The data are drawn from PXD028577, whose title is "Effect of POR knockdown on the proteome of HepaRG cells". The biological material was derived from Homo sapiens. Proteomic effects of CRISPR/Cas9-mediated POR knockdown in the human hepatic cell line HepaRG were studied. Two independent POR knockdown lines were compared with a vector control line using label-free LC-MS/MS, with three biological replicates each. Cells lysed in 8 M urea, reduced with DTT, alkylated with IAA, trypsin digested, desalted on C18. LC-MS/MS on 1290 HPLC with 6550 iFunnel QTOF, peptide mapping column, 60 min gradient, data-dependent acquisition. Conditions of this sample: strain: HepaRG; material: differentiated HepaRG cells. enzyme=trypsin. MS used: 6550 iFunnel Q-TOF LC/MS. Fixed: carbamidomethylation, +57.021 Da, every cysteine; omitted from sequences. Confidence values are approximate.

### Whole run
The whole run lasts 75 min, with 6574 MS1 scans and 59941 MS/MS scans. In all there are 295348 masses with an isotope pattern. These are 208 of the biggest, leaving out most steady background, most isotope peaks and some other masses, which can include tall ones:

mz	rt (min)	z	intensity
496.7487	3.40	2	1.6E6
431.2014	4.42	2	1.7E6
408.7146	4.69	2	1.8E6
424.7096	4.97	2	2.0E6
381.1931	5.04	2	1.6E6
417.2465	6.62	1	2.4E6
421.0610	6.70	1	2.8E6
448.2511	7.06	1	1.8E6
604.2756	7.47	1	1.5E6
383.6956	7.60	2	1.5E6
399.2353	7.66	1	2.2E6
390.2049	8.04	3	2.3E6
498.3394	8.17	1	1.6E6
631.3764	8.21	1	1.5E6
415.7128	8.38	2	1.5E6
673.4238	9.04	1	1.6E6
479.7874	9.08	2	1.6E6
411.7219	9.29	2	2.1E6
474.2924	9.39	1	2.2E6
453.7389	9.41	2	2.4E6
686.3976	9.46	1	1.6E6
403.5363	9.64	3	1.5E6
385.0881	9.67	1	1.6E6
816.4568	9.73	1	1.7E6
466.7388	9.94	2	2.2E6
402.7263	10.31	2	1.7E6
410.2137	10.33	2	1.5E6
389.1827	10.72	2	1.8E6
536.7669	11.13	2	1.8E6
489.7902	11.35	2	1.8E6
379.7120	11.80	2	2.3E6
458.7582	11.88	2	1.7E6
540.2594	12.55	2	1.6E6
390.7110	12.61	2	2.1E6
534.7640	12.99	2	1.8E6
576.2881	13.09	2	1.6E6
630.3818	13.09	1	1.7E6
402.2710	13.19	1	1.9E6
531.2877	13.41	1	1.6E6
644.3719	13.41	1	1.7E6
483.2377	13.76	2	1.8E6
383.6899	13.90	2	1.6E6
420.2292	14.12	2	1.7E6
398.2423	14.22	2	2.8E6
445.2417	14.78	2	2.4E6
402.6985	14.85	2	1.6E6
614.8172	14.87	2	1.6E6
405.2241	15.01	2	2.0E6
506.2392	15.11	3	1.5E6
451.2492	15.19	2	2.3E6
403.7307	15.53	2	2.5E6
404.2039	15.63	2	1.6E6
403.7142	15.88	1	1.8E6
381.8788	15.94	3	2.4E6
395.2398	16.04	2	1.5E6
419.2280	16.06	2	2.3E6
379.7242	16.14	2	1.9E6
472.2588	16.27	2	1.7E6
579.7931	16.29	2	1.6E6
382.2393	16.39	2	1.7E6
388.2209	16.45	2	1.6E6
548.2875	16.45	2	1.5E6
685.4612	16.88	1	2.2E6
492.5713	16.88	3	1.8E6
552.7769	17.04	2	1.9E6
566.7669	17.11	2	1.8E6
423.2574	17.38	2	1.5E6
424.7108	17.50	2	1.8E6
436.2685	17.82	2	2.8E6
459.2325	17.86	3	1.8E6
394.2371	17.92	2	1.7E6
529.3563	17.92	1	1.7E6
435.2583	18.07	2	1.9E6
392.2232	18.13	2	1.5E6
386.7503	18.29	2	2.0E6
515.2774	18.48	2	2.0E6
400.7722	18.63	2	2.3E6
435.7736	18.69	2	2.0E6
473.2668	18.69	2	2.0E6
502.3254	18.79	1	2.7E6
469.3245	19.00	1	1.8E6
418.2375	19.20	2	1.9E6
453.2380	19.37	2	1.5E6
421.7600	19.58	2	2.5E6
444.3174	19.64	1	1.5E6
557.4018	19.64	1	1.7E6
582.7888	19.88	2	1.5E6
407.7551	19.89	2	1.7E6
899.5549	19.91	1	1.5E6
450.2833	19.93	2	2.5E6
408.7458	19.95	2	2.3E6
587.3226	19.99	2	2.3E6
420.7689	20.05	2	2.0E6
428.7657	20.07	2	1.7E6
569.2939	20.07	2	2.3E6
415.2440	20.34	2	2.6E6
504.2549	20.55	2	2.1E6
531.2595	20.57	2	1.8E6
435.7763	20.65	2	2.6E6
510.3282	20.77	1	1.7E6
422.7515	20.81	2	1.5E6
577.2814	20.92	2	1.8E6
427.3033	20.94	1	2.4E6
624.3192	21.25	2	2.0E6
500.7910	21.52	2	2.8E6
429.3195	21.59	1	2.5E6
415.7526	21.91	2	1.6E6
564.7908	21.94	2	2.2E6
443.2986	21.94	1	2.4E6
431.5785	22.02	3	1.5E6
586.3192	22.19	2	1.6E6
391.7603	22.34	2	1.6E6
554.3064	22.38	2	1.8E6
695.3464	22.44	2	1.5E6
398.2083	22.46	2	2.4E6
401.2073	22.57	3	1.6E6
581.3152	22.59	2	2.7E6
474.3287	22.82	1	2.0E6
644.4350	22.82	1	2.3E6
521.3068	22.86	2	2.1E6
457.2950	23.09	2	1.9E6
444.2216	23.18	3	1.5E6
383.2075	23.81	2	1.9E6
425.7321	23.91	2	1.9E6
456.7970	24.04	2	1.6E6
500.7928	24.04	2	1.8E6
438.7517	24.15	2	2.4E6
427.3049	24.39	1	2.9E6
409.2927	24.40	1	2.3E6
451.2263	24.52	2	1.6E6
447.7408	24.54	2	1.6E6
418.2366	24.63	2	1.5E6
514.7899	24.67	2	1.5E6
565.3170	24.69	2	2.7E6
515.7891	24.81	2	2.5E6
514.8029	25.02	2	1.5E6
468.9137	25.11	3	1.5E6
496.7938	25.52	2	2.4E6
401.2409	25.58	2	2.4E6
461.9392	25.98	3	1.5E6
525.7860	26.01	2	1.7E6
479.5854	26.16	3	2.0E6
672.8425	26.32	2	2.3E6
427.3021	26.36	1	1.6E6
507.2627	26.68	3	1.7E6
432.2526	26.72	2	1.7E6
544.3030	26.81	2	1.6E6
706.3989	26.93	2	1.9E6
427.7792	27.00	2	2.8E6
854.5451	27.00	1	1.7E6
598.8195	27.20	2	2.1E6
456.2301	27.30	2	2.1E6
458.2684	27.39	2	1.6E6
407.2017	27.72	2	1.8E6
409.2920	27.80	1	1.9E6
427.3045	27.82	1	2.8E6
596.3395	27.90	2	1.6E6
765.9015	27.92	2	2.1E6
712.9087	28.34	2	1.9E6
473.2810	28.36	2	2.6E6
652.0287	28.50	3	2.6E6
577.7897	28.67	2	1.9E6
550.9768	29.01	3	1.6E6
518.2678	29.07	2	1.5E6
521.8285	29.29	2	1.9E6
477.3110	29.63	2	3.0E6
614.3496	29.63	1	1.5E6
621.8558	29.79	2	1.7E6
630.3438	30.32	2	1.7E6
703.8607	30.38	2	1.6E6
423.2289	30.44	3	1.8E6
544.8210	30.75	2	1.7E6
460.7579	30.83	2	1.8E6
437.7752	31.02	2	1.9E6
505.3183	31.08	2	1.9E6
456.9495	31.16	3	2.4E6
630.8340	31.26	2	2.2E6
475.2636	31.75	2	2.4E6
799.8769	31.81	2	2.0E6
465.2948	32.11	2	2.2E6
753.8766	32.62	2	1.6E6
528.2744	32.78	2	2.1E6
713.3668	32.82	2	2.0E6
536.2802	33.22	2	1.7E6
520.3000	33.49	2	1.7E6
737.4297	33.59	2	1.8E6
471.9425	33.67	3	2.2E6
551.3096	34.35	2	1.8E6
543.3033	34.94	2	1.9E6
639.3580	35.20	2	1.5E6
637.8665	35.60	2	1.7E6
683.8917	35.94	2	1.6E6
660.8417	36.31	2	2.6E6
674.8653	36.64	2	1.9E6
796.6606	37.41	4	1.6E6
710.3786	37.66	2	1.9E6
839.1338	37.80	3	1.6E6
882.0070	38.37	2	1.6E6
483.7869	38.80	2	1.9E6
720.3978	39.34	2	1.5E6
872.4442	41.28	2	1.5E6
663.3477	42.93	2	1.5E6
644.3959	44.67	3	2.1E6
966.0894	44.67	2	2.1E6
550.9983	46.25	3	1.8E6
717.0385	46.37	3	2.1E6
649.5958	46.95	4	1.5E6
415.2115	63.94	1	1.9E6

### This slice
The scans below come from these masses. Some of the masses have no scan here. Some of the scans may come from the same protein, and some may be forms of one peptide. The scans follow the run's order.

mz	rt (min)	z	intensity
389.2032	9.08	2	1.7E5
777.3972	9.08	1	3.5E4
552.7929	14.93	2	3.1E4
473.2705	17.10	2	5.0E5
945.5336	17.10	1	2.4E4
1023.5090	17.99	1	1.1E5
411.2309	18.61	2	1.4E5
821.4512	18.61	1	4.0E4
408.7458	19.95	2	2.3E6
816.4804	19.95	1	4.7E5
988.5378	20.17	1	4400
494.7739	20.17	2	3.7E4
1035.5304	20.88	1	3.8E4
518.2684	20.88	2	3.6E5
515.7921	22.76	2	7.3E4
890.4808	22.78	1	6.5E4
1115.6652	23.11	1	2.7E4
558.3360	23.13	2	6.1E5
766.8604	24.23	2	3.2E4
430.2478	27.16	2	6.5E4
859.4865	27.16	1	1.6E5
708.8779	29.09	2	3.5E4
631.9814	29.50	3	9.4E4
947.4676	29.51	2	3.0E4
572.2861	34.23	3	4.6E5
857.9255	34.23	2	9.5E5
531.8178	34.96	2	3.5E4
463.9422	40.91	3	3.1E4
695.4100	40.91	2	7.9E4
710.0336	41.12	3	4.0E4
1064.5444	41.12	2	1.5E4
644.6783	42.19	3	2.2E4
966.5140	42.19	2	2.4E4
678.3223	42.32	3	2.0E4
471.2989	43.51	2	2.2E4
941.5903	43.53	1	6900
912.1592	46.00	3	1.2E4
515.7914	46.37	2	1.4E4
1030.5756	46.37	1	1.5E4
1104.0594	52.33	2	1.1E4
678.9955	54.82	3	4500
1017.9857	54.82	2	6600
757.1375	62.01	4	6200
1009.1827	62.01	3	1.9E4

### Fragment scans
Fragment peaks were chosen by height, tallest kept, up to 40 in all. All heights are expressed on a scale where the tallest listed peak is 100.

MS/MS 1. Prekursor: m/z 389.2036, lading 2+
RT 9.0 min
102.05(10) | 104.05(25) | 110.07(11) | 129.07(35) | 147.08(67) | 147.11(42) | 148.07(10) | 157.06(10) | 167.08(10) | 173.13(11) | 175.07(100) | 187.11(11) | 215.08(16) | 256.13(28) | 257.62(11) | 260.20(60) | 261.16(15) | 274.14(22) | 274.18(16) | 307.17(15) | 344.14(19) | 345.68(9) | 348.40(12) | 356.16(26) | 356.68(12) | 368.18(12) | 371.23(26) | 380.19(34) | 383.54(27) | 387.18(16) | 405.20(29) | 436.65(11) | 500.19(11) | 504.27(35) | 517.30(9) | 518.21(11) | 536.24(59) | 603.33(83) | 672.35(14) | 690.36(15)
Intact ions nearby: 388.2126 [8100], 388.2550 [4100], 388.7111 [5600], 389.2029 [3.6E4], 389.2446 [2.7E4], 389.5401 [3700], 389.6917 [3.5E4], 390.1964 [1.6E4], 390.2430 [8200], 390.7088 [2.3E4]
Annotation:
imm. E 102.05
a2 147.08
y1 147.11
b2-18 157.06
b2 175.07
int. SV 187.11
b3-18 256.13
y2 260.20
b3 274.14
int. VED 344.14
y6^2 345.68
p-18^2 380.19
b5-18 500.19
y4 504.27
b5 518.21
y5 603.33
y6-18 672.35
y6 690.36
Top candidate: SSVEDIK
Est. probability: 95%
Not ruled out: none found

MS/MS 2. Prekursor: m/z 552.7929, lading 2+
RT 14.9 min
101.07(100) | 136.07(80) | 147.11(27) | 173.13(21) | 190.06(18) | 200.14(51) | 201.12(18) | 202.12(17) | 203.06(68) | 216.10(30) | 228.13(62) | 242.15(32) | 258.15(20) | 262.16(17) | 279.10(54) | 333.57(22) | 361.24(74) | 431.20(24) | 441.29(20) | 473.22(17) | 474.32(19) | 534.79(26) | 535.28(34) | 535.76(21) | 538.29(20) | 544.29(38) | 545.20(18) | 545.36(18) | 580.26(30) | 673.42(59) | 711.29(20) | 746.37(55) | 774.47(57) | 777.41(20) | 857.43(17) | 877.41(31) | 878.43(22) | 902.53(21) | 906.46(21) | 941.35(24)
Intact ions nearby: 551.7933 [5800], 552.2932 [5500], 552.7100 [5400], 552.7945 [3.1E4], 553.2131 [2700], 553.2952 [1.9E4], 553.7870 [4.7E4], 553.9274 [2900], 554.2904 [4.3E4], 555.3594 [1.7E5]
Annotation:
imm. Q 101.07
y1 147.11
b2 203.06
y3 361.24
y4 474.32
p-17^2 544.29
y5 545.36
y6 673.42
y7 774.47
b8 857.43
y8 902.53
Top candidate: DSQTQAILTK
Est. probability: 90%
Not ruled out: none found

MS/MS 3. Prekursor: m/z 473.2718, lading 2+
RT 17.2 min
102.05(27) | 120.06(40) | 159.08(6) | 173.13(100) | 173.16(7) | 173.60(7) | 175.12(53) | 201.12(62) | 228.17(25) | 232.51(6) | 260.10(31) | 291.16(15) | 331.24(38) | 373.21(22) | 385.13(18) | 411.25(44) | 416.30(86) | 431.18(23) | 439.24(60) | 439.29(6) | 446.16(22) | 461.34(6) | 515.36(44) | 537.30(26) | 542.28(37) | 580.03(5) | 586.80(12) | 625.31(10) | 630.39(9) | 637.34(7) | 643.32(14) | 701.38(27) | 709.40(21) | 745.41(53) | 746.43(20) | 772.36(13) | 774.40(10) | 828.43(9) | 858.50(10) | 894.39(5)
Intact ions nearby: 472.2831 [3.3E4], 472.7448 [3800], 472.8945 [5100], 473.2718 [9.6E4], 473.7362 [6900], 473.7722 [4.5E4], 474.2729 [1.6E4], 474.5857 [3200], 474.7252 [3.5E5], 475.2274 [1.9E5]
Annotation:
a2 173.13
y1 175.12
b2 201.12
y6^2 373.21
y3 416.30
b4 431.18
y4 515.36
b6-18 625.31
y5 630.39
b6 643.32
y6 745.41
y7 858.50
Top candidate: SLDDVIKR
Est. probability: 99%
Not ruled out: none found

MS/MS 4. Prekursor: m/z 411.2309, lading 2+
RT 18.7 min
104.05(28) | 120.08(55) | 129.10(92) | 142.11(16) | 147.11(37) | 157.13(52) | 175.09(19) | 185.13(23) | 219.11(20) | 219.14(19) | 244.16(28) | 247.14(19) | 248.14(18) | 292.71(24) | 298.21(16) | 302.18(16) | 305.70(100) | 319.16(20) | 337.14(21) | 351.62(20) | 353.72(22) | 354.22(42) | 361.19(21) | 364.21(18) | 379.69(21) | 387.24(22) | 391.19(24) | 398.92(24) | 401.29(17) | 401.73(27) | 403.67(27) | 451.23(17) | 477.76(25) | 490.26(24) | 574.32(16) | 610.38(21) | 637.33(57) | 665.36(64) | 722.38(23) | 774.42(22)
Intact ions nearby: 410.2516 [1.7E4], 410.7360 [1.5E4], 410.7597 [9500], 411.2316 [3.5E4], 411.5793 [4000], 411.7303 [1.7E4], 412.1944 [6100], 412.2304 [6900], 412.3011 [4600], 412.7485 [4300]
Annotation:
imm. F 120.08
a2 157.13
b2 185.13
y5^2 319.16
y3 391.19
y4 490.26
y5 637.33
Top candidate: AIFVTDR
Est. probability: 90%
Not ruled out: none found

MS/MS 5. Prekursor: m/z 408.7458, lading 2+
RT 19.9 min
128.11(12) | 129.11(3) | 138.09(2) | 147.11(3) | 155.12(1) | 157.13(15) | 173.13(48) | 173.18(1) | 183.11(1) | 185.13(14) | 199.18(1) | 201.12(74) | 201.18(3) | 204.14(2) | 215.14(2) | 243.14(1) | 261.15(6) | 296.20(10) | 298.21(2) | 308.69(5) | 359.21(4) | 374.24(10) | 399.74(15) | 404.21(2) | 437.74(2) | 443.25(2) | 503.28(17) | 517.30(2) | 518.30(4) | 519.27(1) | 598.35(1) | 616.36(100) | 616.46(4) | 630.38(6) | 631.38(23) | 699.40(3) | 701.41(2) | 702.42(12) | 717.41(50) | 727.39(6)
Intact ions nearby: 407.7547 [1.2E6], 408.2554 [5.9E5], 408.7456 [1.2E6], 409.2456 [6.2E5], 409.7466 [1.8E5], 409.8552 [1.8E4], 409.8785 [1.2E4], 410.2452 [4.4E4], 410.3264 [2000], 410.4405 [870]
Annotation:
y1 147.11
a2 173.13
b2-18 183.11
b2 201.12
y2 204.14
int. TL 215.14
y5-18^2 243.14
y3 261.15
b3-18 296.20
y6^2 308.69
y7^2 359.21
y4 374.24
p-18^2 399.74
b4 443.25
y5 503.28
y6-18 598.35
y6 616.36
y7-18 699.40
y7 717.41
Top candidate: VTLELGGK
Est. probability: 99%
Not ruled out: none found

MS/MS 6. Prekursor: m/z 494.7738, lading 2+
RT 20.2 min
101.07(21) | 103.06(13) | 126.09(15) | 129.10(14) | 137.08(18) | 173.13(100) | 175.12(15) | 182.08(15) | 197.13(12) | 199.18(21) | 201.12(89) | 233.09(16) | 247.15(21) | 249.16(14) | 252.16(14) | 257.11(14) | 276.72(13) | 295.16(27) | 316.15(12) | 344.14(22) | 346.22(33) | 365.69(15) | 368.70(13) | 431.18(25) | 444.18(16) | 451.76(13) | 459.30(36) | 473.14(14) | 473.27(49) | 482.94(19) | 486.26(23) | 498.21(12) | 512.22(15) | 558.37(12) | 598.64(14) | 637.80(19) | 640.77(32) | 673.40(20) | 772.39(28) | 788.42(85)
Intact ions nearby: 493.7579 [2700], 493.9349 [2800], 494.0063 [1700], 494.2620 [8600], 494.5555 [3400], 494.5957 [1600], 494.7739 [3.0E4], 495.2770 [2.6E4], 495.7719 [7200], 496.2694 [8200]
Compared with scan 3, the neutral mass is about 43.00 Da heavier. Shared peaks include scan 3's b2, b4 and y1. Moved by the same mass: that scan's y3 to 459.30, y4 to 558.37, y5 to 673.40, y6 to 788.42.
Annotation:
a2 173.13
y1 175.12
b2 201.12
b3 316.15
y2 346.22
b4 431.18
y3 459.30
p-17^2 486.26
b5-18 512.22
y4 558.37
y5 673.40
y6 788.42
Top candidate: SLDDVIK[Carbamyl]R
Est. probability: 90%
Not ruled out: none found

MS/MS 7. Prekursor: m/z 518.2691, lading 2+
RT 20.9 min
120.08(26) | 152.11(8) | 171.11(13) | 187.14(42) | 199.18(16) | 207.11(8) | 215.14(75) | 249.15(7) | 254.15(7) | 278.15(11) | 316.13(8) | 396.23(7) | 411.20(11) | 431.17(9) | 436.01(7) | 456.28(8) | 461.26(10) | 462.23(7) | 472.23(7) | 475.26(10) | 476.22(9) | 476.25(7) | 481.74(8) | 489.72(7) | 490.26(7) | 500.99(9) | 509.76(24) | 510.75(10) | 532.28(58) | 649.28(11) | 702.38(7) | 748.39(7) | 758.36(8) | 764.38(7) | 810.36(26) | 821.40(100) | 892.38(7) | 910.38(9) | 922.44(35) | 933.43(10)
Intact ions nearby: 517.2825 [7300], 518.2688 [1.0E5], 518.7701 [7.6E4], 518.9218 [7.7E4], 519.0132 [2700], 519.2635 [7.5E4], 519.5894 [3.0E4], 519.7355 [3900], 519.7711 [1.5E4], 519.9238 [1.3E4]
Annotation:
int. GL 171.11
a2 187.14
b2 215.14
b3-18 254.15
y2 278.15
y8^2 411.20
y7 764.38
y8 821.40
y9 922.44
Top candidate: ITGNMGLAMK
Est. probability: 90%
Not ruled out: none found

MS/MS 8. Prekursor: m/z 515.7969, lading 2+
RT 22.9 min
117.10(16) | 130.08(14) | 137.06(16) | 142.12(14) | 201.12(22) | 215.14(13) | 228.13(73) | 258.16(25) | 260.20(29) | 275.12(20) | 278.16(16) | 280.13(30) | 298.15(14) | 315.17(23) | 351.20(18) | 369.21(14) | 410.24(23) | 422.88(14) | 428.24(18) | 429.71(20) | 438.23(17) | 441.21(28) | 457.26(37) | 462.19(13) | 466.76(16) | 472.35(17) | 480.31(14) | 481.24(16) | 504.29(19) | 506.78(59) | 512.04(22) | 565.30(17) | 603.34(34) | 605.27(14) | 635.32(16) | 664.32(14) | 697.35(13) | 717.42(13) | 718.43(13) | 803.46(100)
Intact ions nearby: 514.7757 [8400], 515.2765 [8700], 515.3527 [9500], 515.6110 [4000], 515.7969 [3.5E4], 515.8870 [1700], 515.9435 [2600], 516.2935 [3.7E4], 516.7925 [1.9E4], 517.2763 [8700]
Annotation:
int. SL 201.12
int. TI 215.14
b2 228.13
b3 315.17
b4-18 410.24
b4 428.24
y8-18^2 457.26
y4 504.29
p-18^2 506.78
y5 603.34
y7 803.46
Top candidate: VQSLVDTIR
Est. probability: 65%
Not ruled out: none of these 35%

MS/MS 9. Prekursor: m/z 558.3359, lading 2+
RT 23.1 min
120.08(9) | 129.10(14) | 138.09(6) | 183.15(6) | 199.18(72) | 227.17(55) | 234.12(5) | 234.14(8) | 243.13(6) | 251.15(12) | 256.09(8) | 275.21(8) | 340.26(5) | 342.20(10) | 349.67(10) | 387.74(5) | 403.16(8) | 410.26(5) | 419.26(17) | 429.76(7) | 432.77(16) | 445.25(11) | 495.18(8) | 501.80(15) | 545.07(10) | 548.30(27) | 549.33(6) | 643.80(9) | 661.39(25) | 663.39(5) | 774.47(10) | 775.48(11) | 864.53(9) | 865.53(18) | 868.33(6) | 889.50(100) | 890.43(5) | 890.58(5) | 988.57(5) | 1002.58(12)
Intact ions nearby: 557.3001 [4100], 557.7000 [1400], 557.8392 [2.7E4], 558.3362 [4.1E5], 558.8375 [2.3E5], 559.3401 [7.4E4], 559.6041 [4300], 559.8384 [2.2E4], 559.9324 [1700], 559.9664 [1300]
Annotation:
y1-18 129.10
a2 199.18
b2 227.17
int. IE 243.13
y2 275.21
b3 342.20
y7^2 387.74
y4 419.26
y8^2 445.25
y9^2 501.80
y5 548.30
p-18^2 549.33
y6 661.39
y7 774.47
y8 889.50
y9 1002.58
Top candidate: ILDLIESGKK
Est. probability: 99%
Not ruled out: none found

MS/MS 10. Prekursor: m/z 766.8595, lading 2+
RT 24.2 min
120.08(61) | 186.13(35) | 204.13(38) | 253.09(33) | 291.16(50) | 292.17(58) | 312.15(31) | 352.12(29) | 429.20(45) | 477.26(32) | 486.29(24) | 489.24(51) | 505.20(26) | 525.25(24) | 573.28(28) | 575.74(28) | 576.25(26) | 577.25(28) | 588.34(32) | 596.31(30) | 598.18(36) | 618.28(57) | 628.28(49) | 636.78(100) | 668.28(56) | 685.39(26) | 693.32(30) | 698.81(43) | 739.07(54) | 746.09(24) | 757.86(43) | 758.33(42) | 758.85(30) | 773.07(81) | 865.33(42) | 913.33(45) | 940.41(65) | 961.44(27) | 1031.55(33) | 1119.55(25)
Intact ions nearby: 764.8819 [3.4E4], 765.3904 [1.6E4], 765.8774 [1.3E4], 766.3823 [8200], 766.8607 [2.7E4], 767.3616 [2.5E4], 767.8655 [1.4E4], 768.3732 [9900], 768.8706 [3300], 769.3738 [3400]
Annotation:
imm. F 120.08
y2 204.13
y3 291.16
y5 477.26
b4 489.24
b5 618.28
y11-17^2 628.28
y11^2 636.78
y12^2 693.32
p-18^2 757.86
p-17^2 758.33
Top candidate: FINNEWHDSVSGK
Est. probability: 99%
Not ruled out: none found

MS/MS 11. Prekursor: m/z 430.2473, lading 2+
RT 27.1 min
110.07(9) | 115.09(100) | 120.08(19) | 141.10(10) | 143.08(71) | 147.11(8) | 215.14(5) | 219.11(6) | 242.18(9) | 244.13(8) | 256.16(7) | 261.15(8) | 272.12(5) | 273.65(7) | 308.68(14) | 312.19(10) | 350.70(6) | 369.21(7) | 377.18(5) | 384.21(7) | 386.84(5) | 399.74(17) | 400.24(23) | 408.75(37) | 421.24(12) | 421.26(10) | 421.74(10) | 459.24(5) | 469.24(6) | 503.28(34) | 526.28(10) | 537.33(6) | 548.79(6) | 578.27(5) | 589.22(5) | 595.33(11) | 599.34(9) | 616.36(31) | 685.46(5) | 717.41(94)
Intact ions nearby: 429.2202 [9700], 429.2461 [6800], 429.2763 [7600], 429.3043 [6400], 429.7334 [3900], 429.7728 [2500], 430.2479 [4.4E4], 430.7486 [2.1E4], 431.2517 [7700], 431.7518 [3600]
Compared with scan 5, the neutral mass is about 43.00 Da heavier. The peaks in common include scan 5's y1, y3, y5, y6, y6^2 and y7. Moved by the same mass: that scan's b2 to 244.13.
Annotation:
a1 115.09
b1 143.08
y1 147.11
int. TL 215.14
b2 244.13
y3 261.15
y6^2 308.68
y7-17^2 350.70
p-18^2 421.24
p-17^2 421.74
y5 503.28
b5 599.34
y6 616.36
y7 717.41
Top candidate: [Carbamyl]-VTLELGGK
Est. probability: 85%
Not ruled out: none of these 15%

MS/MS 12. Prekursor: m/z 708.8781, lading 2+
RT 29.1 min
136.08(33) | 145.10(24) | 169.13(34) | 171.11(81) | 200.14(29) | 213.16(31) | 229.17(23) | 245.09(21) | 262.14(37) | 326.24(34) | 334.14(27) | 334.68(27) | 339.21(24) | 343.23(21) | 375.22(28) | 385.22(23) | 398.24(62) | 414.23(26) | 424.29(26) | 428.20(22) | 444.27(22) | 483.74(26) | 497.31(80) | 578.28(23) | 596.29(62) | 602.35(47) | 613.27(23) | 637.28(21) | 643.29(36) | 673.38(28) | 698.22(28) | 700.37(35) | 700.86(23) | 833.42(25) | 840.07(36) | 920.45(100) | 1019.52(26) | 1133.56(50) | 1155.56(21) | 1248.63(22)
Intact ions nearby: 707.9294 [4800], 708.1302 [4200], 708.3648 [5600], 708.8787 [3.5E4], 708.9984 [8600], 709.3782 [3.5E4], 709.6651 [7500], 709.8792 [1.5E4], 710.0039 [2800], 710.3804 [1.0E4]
Annotation:
b2 171.11
y2 262.14
y3 375.22
b4 398.24
b5 497.31
y5 602.35
y6 673.38
p-17^2 700.37
y7 833.42
y8 920.45
y9 1019.52
y10 1133.56
Top candidate: VALNVSCANLLDK
Est. probability: 99%
Not ruled out: none found

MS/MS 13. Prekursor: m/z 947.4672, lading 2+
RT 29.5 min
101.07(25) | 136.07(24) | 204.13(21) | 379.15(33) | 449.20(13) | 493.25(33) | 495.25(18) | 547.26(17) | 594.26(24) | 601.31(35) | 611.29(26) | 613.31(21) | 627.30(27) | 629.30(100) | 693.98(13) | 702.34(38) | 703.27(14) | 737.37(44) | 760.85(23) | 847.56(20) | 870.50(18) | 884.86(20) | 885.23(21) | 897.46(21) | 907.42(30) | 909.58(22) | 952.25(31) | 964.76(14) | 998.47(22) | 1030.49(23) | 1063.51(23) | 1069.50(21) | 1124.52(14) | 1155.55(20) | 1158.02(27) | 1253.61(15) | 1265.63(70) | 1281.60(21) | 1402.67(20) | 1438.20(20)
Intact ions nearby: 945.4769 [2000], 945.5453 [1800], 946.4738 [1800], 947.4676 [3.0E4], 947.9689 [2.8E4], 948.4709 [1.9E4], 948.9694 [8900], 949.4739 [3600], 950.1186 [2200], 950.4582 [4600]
Annotation:
imm. Q 101.07
imm. Y 136.07
y2 204.13
y5 495.25
b6-18 611.29
b6 629.30
y14^2 737.37
y9 998.47
y10 1069.50
y12 1265.63
y13 1402.67
Top candidate: YGLSAHPVAPQMFGYAGK
Est. probability: 90%
Not ruled out: none found

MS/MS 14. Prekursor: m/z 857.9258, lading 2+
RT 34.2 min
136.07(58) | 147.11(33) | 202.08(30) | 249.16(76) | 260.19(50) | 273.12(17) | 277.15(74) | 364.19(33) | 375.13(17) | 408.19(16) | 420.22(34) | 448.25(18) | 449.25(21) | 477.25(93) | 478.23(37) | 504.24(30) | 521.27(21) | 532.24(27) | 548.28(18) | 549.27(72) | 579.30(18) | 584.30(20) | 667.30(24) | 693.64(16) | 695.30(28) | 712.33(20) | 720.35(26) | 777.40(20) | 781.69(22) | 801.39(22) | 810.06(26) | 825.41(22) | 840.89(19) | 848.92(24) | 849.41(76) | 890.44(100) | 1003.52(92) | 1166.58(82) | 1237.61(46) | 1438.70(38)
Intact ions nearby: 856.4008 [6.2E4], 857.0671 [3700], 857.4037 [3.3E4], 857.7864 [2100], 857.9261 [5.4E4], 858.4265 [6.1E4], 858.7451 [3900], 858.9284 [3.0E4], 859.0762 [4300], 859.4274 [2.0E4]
Annotation:
imm. Y 136.07
y1 147.11
int. SN 202.08
a2 249.16
y2 260.19
int. SNA 273.12
b2 277.15
b3 364.19
y3 420.22
y4 477.25
b4 478.23
a5 521.27
b5-17 532.24
y5 548.28
b5 549.27
b6-17 695.30
b6 712.33
y14^2 801.39
b7 825.41
p-18^2 848.92
p-17^2 849.41
y8 890.44
y9 1003.52
y10 1166.58
y11 1237.61
y13 1438.70
Top candidate: LYSNAYLNDLAGCIK
Est. probability: 99%
Not ruled out: none found

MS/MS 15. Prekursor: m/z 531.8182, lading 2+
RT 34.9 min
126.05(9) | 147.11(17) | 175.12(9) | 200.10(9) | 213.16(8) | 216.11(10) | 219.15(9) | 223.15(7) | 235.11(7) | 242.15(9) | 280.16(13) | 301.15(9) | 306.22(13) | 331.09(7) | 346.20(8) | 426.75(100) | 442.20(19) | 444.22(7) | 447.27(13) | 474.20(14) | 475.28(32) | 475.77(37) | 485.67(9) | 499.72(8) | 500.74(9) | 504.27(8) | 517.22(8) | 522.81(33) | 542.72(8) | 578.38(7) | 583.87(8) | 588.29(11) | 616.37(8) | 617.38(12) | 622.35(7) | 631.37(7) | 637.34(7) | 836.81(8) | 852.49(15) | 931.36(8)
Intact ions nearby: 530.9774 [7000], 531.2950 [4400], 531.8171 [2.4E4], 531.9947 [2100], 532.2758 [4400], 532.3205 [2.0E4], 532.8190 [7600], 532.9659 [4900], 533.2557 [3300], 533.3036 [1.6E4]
Annotation:
y1 147.11
y7^2 426.75
b4 447.27
y8^2 475.28
y8^2 isotope 475.77
p-18^2 522.81
y5 616.37
y7 852.49
Top candidate: LPHVDIQLK
Est. probability: 90%
Not ruled out: none found

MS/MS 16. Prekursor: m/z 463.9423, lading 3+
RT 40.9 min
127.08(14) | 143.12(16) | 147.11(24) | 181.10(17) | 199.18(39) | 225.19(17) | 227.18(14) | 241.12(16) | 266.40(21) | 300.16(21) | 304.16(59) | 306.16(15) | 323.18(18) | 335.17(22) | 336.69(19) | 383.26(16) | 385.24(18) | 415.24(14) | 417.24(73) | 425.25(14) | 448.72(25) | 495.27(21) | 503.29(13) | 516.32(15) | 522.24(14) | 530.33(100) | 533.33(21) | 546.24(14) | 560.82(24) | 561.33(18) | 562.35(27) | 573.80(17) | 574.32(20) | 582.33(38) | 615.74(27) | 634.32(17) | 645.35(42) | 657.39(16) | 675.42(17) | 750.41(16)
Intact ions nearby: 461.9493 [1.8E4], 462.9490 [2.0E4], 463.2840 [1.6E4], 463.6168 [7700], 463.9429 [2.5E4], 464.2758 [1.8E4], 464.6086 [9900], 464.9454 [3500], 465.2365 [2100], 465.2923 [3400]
Annotation:
a2 199.18
b2 227.18
y2 304.16
y5^2 323.18
int. YK[Carbamyl] 335.17
y7^2 415.24
y3 417.24
y4 530.33
b4 561.33
y9-17^2 573.80
y9^2 582.33
y5 645.35
b5-17 657.39
Top candidate: LLYK[Carbamyl]LADLIER
Est. probability: 85%
Not ruled out: none of these 15%

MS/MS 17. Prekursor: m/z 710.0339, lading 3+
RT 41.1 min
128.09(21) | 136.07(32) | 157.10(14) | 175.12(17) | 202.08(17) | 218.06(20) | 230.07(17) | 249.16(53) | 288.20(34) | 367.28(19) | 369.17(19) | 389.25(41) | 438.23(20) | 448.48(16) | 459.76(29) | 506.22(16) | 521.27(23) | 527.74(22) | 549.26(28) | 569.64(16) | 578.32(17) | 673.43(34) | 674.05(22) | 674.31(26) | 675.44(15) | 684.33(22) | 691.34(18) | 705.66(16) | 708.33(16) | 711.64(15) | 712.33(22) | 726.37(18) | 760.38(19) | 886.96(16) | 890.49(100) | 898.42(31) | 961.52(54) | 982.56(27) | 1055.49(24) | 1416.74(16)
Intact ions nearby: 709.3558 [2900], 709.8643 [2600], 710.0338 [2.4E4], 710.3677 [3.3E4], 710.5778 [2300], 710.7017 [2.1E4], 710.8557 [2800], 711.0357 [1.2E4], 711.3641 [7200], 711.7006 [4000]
Annotation:
imm. Y 136.07
y1 175.12
int. SN 202.08
int. GC 218.06
int. ND 230.07
a2 249.16
y2 288.20
y3 389.25
int. YLND 506.22
a5 521.27
b5 549.26
y5 673.43
a6 684.33
b6 712.33
y7 890.49
y8 961.52
y12 1416.74
Top candidate: LYSNAYLNDLAGCIK[Carbamyl]TLR
Est. probability: 40%
Not ruled out: none of these 60%

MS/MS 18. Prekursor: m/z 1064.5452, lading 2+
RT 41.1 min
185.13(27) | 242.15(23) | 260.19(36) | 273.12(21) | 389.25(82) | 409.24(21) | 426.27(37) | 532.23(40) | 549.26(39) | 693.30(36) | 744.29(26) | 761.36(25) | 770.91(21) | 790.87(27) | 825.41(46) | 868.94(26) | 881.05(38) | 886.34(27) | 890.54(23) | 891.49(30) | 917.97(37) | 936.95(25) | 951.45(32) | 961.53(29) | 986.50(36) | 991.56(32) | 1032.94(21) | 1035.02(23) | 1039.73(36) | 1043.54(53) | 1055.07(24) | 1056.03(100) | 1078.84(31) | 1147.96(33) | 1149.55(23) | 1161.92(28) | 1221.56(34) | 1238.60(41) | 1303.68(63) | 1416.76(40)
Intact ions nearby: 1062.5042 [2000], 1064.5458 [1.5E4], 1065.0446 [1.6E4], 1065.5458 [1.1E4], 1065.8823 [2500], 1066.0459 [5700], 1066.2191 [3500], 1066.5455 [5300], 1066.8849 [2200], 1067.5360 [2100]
Annotation:
int. LA 185.13
int. SNA 273.12
y3 389.25
b5-17 532.23
b5 549.26
b7 825.41
y16-17^2 917.97
y8 961.53
p-17^2 1056.03
b10-18 1149.55
b11 1238.60
y11 1303.68
y12 1416.76
Top candidate: LYSNAYLNDLAGCIK[Carbamyl]TLR
Est. probability: 40%
Not ruled out: none of these 60%

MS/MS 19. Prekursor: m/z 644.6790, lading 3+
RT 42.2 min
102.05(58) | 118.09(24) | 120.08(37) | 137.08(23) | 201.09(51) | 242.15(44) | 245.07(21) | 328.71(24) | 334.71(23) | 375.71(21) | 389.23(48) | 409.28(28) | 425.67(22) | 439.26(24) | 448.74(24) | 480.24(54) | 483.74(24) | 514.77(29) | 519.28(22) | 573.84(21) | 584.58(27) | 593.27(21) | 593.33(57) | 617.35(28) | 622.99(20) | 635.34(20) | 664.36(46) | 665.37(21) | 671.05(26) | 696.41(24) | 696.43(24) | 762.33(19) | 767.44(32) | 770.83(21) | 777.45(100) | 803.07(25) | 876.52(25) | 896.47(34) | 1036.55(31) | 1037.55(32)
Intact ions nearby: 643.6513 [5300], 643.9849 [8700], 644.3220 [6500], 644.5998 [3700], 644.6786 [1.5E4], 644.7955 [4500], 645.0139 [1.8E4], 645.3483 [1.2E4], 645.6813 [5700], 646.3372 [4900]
Annotation:
imm. E 102.05
imm. F 120.08
int. AE 201.09
b2 242.15
y7^2 389.23
y4 480.24
y5 593.33
y6 664.36
b7 696.41
b8 767.44
y7 777.45
y8 876.52
b9 896.47
y9 1036.55
y9 isotope 1037.55
Top candidate: QLIQGGVAECVLALGFEK
Est. probability: 98%
Not ruled out: none found

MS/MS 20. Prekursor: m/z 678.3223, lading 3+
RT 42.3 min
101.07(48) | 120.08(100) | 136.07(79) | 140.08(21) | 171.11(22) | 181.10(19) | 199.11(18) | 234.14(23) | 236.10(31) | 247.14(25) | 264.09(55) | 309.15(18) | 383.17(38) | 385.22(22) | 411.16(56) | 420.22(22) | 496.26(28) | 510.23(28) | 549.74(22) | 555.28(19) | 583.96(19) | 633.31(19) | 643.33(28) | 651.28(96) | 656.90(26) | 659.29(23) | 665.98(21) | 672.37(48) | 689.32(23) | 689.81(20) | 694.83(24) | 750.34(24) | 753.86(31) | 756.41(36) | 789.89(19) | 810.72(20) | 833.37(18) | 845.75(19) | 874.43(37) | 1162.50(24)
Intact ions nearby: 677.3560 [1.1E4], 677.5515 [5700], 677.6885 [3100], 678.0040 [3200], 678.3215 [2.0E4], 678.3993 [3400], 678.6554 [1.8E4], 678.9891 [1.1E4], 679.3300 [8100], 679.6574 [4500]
Annotation:
imm. Q 101.07
imm. F 120.08
imm. Y 136.07
a2 236.10
int. FV 247.14
b2 264.09
a3 383.17
b3 411.16
b4 510.23
y9^2 549.74
y5 651.28
y12-18^2 689.32
y12-17^2 689.81
y6 750.34
Top candidate: [Carbamyl]-GYFVQPTVFSNVTDEMR
Est. probability: 40%
Not ruled out: none of these 60%

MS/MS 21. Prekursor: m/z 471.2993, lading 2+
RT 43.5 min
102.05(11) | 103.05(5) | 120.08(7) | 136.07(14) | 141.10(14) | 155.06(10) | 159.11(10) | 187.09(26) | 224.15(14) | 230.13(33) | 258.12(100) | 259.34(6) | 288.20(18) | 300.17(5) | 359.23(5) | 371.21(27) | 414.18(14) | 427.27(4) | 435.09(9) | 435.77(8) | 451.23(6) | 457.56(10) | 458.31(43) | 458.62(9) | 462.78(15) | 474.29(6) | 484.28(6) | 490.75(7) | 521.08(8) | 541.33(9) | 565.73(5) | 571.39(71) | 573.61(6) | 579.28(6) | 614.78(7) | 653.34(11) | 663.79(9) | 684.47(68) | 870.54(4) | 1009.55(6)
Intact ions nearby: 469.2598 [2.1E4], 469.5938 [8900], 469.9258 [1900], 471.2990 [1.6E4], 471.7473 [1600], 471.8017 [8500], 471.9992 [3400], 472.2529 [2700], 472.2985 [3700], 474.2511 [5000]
Annotation:
a2 230.13
b2 258.12
y2 288.20
int. WL 300.17
b3 371.21
y4 458.31
b4 484.28
y5 571.39
y6 684.47
Top candidate: AWLLGLLR
Est. probability: 99%
Not ruled out: none found

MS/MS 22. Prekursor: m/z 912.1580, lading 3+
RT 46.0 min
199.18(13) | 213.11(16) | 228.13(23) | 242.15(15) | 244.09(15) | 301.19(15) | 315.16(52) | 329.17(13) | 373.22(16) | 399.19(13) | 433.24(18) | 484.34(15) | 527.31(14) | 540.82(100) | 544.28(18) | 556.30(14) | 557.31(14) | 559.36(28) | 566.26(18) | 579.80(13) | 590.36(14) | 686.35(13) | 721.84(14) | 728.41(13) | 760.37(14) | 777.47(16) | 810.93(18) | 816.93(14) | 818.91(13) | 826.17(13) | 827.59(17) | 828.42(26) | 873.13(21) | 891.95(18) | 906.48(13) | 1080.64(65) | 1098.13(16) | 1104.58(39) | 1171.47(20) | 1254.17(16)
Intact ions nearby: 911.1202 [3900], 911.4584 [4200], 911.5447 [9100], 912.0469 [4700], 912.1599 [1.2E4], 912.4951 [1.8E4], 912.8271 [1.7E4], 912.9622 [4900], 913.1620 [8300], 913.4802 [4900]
Annotation:
b2 228.13
b3 315.16
b5 527.31
y9^2 540.82
y4 559.36
y10^2 590.36
b15-18^2 818.91
p-17^3 906.48
y9 1080.64
y19^2 1104.58
y22^2 1254.17
Top candidate: VQSLVDTIREDPDSVPPIDVLWIK
Est. probability: 90%
Not ruled out: none found

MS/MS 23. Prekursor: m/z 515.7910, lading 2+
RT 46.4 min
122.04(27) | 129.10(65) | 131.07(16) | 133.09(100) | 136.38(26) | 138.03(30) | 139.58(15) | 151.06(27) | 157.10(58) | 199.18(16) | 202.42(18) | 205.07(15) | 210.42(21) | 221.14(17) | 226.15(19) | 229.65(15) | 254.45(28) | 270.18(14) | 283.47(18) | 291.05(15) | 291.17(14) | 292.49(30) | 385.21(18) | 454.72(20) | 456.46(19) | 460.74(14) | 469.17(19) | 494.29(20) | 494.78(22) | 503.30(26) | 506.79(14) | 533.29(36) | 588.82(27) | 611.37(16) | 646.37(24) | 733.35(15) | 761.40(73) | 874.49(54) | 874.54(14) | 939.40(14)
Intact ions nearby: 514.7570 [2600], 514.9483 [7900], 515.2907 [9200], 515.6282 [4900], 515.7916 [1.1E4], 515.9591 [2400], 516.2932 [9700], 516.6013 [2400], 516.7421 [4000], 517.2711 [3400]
Annotation:
a1 129.10
b1 157.10
b2 270.18
y3 291.17
b3 385.21
p-18^2 506.79
y5 533.29
b5 611.37
y6 646.37
y7 761.40
y8 874.49
Top candidate: [Carbamyl]-ILDLIESGK
Est. probability: 85%
Not ruled out: none of these 15%

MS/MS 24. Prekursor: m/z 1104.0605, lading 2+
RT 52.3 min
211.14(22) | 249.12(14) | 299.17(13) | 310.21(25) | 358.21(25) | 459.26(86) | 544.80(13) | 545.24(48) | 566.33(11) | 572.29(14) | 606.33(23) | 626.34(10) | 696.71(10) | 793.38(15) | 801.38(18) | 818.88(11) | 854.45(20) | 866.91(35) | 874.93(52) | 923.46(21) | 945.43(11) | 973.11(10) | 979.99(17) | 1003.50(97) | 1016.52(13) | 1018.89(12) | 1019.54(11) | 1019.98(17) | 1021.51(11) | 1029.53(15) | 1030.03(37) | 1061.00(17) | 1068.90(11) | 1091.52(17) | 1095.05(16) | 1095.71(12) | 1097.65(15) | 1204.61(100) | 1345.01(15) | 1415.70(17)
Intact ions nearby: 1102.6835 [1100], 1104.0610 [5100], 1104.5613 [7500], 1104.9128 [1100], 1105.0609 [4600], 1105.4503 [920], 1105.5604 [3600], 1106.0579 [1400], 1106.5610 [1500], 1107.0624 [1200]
Annotation:
int. PI 211.14
y2 249.12
int. GQI 299.17
int. PLV 310.21
int. FPL 358.21
y4 459.26
y5 606.33
b7 793.38
b14^2 801.38
b15^2 874.93
b16^2 923.46
b17^2 979.99
y8 1003.50
b18^2 1029.53
b10 1091.52
p-18^2 1095.05
b11 1204.61
Top candidate: HEPIGVCGQIIPWNFPLVM
Est. probability: 90%
Not ruled out: none found

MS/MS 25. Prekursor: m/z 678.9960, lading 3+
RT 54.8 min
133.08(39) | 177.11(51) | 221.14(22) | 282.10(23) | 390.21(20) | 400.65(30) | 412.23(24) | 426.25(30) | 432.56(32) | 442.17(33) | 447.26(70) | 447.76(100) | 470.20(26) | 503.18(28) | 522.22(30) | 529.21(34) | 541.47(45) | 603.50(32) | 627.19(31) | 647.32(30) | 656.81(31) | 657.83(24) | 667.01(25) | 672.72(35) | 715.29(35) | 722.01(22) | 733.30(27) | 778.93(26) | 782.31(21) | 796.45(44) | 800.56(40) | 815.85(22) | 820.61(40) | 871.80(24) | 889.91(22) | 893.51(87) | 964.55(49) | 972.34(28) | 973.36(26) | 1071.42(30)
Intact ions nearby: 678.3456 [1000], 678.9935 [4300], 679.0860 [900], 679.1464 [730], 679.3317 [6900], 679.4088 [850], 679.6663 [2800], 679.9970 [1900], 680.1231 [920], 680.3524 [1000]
Annotation:
y7^2 447.26
b6-18 782.31
y6 796.45
y7 893.51
y8 964.55
b8 972.34
b9 1071.42
Top candidate: YFDMWGGDVAPFIEFLK
Est. probability: 90%
Not ruled out: none found

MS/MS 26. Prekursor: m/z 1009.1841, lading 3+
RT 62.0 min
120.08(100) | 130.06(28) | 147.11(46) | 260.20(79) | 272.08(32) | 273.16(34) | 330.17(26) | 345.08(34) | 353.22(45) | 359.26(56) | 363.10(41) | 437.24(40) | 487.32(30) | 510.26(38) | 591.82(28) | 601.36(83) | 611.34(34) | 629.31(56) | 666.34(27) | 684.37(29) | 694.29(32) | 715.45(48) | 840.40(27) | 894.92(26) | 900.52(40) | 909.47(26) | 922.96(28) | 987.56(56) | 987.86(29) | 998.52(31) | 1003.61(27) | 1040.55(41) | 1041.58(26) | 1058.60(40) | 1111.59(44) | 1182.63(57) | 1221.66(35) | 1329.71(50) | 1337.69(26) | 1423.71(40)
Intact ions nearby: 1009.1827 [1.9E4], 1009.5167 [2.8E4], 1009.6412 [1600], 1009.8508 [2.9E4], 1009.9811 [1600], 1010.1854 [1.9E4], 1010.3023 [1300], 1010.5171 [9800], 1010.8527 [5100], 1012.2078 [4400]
Annotation:
imm. F 120.08
y1 147.11
y2 260.20
b4-18 353.22
y3 359.26
y5 487.32
y6 601.36
y11^2 611.34
b6 629.31
y15-17^2 840.40
y8 900.52
b9-18 909.47
y9 987.56
b10 1040.55
y10-17 1041.58
y10 1058.60
b11 1111.59
b12 1182.63
y11 1221.66
b13 1329.71
y13 1423.71
Top candidate: LGTVEELANLAAFLCSDYASWINGAVIK
Est. probability: 99%
Not ruled out: none found

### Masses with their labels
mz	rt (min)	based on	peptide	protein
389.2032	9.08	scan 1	SSVEDIK	NPM1 (or a close relative)
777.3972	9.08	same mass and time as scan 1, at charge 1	SSVEDIK	NPM1 (or a close relative)
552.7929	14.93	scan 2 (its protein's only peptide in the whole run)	DSQTQAILTK	GPS1 (rests on one peptide)
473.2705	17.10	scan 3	SLDDVIKR	ALDH1A1
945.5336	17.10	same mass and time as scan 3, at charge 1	SLDDVIKR	ALDH1A1
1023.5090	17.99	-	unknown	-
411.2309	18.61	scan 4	AIFVTDR	MYO1D
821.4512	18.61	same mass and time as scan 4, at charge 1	AIFVTDR	MYO1D
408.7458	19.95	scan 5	VTLELGGK	ALDH1A1 (or a close relative)
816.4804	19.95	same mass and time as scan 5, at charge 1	VTLELGGK	ALDH1A1 (or a close relative)
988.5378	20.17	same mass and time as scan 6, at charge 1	SLDDVIK[Carbamyl]R	ALDH1A1
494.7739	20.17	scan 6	SLDDVIK[Carbamyl]R	ALDH1A1
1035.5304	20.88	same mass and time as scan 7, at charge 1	ITGNMGLAMK	SCP2
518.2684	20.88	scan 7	ITGNMGLAMK	SCP2
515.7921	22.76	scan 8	VQSLVDTIR (uncertain)	SRXN1, if the peptide is right
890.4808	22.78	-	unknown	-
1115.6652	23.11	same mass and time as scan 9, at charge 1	ILDLIESGKK	ALDH1A1
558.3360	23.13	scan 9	ILDLIESGKK	ALDH1A1
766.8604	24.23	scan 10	FINNEWHDSVSGK	ALDH1A1
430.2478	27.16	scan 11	[Carbamyl]-VTLELGGK	ALDH1A1 (or a close relative)
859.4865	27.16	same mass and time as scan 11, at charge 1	[Carbamyl]-VTLELGGK	ALDH1A1 (or a close relative)
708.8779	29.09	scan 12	VALNVSCANLLDK	CPNE3
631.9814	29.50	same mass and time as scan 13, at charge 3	YGLSAHPVAPQMFGYAGK	SCP2
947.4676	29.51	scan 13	YGLSAHPVAPQMFGYAGK	SCP2
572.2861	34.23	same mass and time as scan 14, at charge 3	LYSNAYLNDLAGCIK	ALDH1A1
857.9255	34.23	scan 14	LYSNAYLNDLAGCIK	ALDH1A1
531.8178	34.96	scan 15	LPHVDIQLK	IDH2
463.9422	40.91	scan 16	LLYK[Carbamyl]LADLIER	ALDH1A1
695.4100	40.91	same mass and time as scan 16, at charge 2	LLYK[Carbamyl]LADLIER	ALDH1A1
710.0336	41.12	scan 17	LYSNAYLNDLAGCIK[Carbamyl]TLR (only a guess)	ALDH1A1, if the peptide is right
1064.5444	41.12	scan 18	LYSNAYLNDLAGCIK[Carbamyl]TLR (only a guess)	ALDH1A1, if the peptide is right
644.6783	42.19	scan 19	QLIQGGVAECVLALGFEK	SCP2
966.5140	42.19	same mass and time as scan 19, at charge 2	QLIQGGVAECVLALGFEK	SCP2
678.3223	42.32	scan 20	[Carbamyl]-GYFVQPTVFSNVTDEMR (only a guess)	ALDH1A1, if the peptide is right
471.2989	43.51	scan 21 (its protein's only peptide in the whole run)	AWLLGLLR	GNMT (rests on one peptide)
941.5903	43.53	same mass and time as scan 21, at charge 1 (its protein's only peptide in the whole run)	AWLLGLLR	GNMT (rests on one peptide)
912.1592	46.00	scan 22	VQSLVDTIREDPDSVPPIDVLWIK	SRXN1
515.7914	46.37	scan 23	[Carbamyl]-ILDLIESGK	ALDH1A1
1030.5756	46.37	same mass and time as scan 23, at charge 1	[Carbamyl]-ILDLIESGK	ALDH1A1
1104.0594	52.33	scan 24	HEPIGVCGQIIPWNFPLVM	ALDH1A1
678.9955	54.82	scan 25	YFDMWGGDVAPFIEFLK	FAM3C
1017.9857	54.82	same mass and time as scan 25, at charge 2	YFDMWGGDVAPFIEFLK	FAM3C
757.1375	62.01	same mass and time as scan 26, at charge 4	LGTVEELANLAAFLCSDYASWINGAVIK	DECR1
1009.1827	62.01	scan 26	LGTVEELANLAAFLCSDYASWINGAVIK	DECR1

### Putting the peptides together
- Scans 3, 5, 6, 9, 10, 11, 14, 16, 23 and 24: 8 peptides of Aldehyde dehydrogenase 1A1 (ALDH1A1, P00352). These scans cover residues 24-36, 88-98, 114-128, 157-175, 266-273, 354-363 and 413-420 of its 501 residues. 1 of the peptides could also come from a close relative. Scans 17, 18 and 20 may belong here too.
- Scans 7, 13 and 19: 3 peptides of Sterol carrier protein 2 (SCP2, P22307). These scans cover residues 106-123, 151-168 and 525-534 of its 547 residues.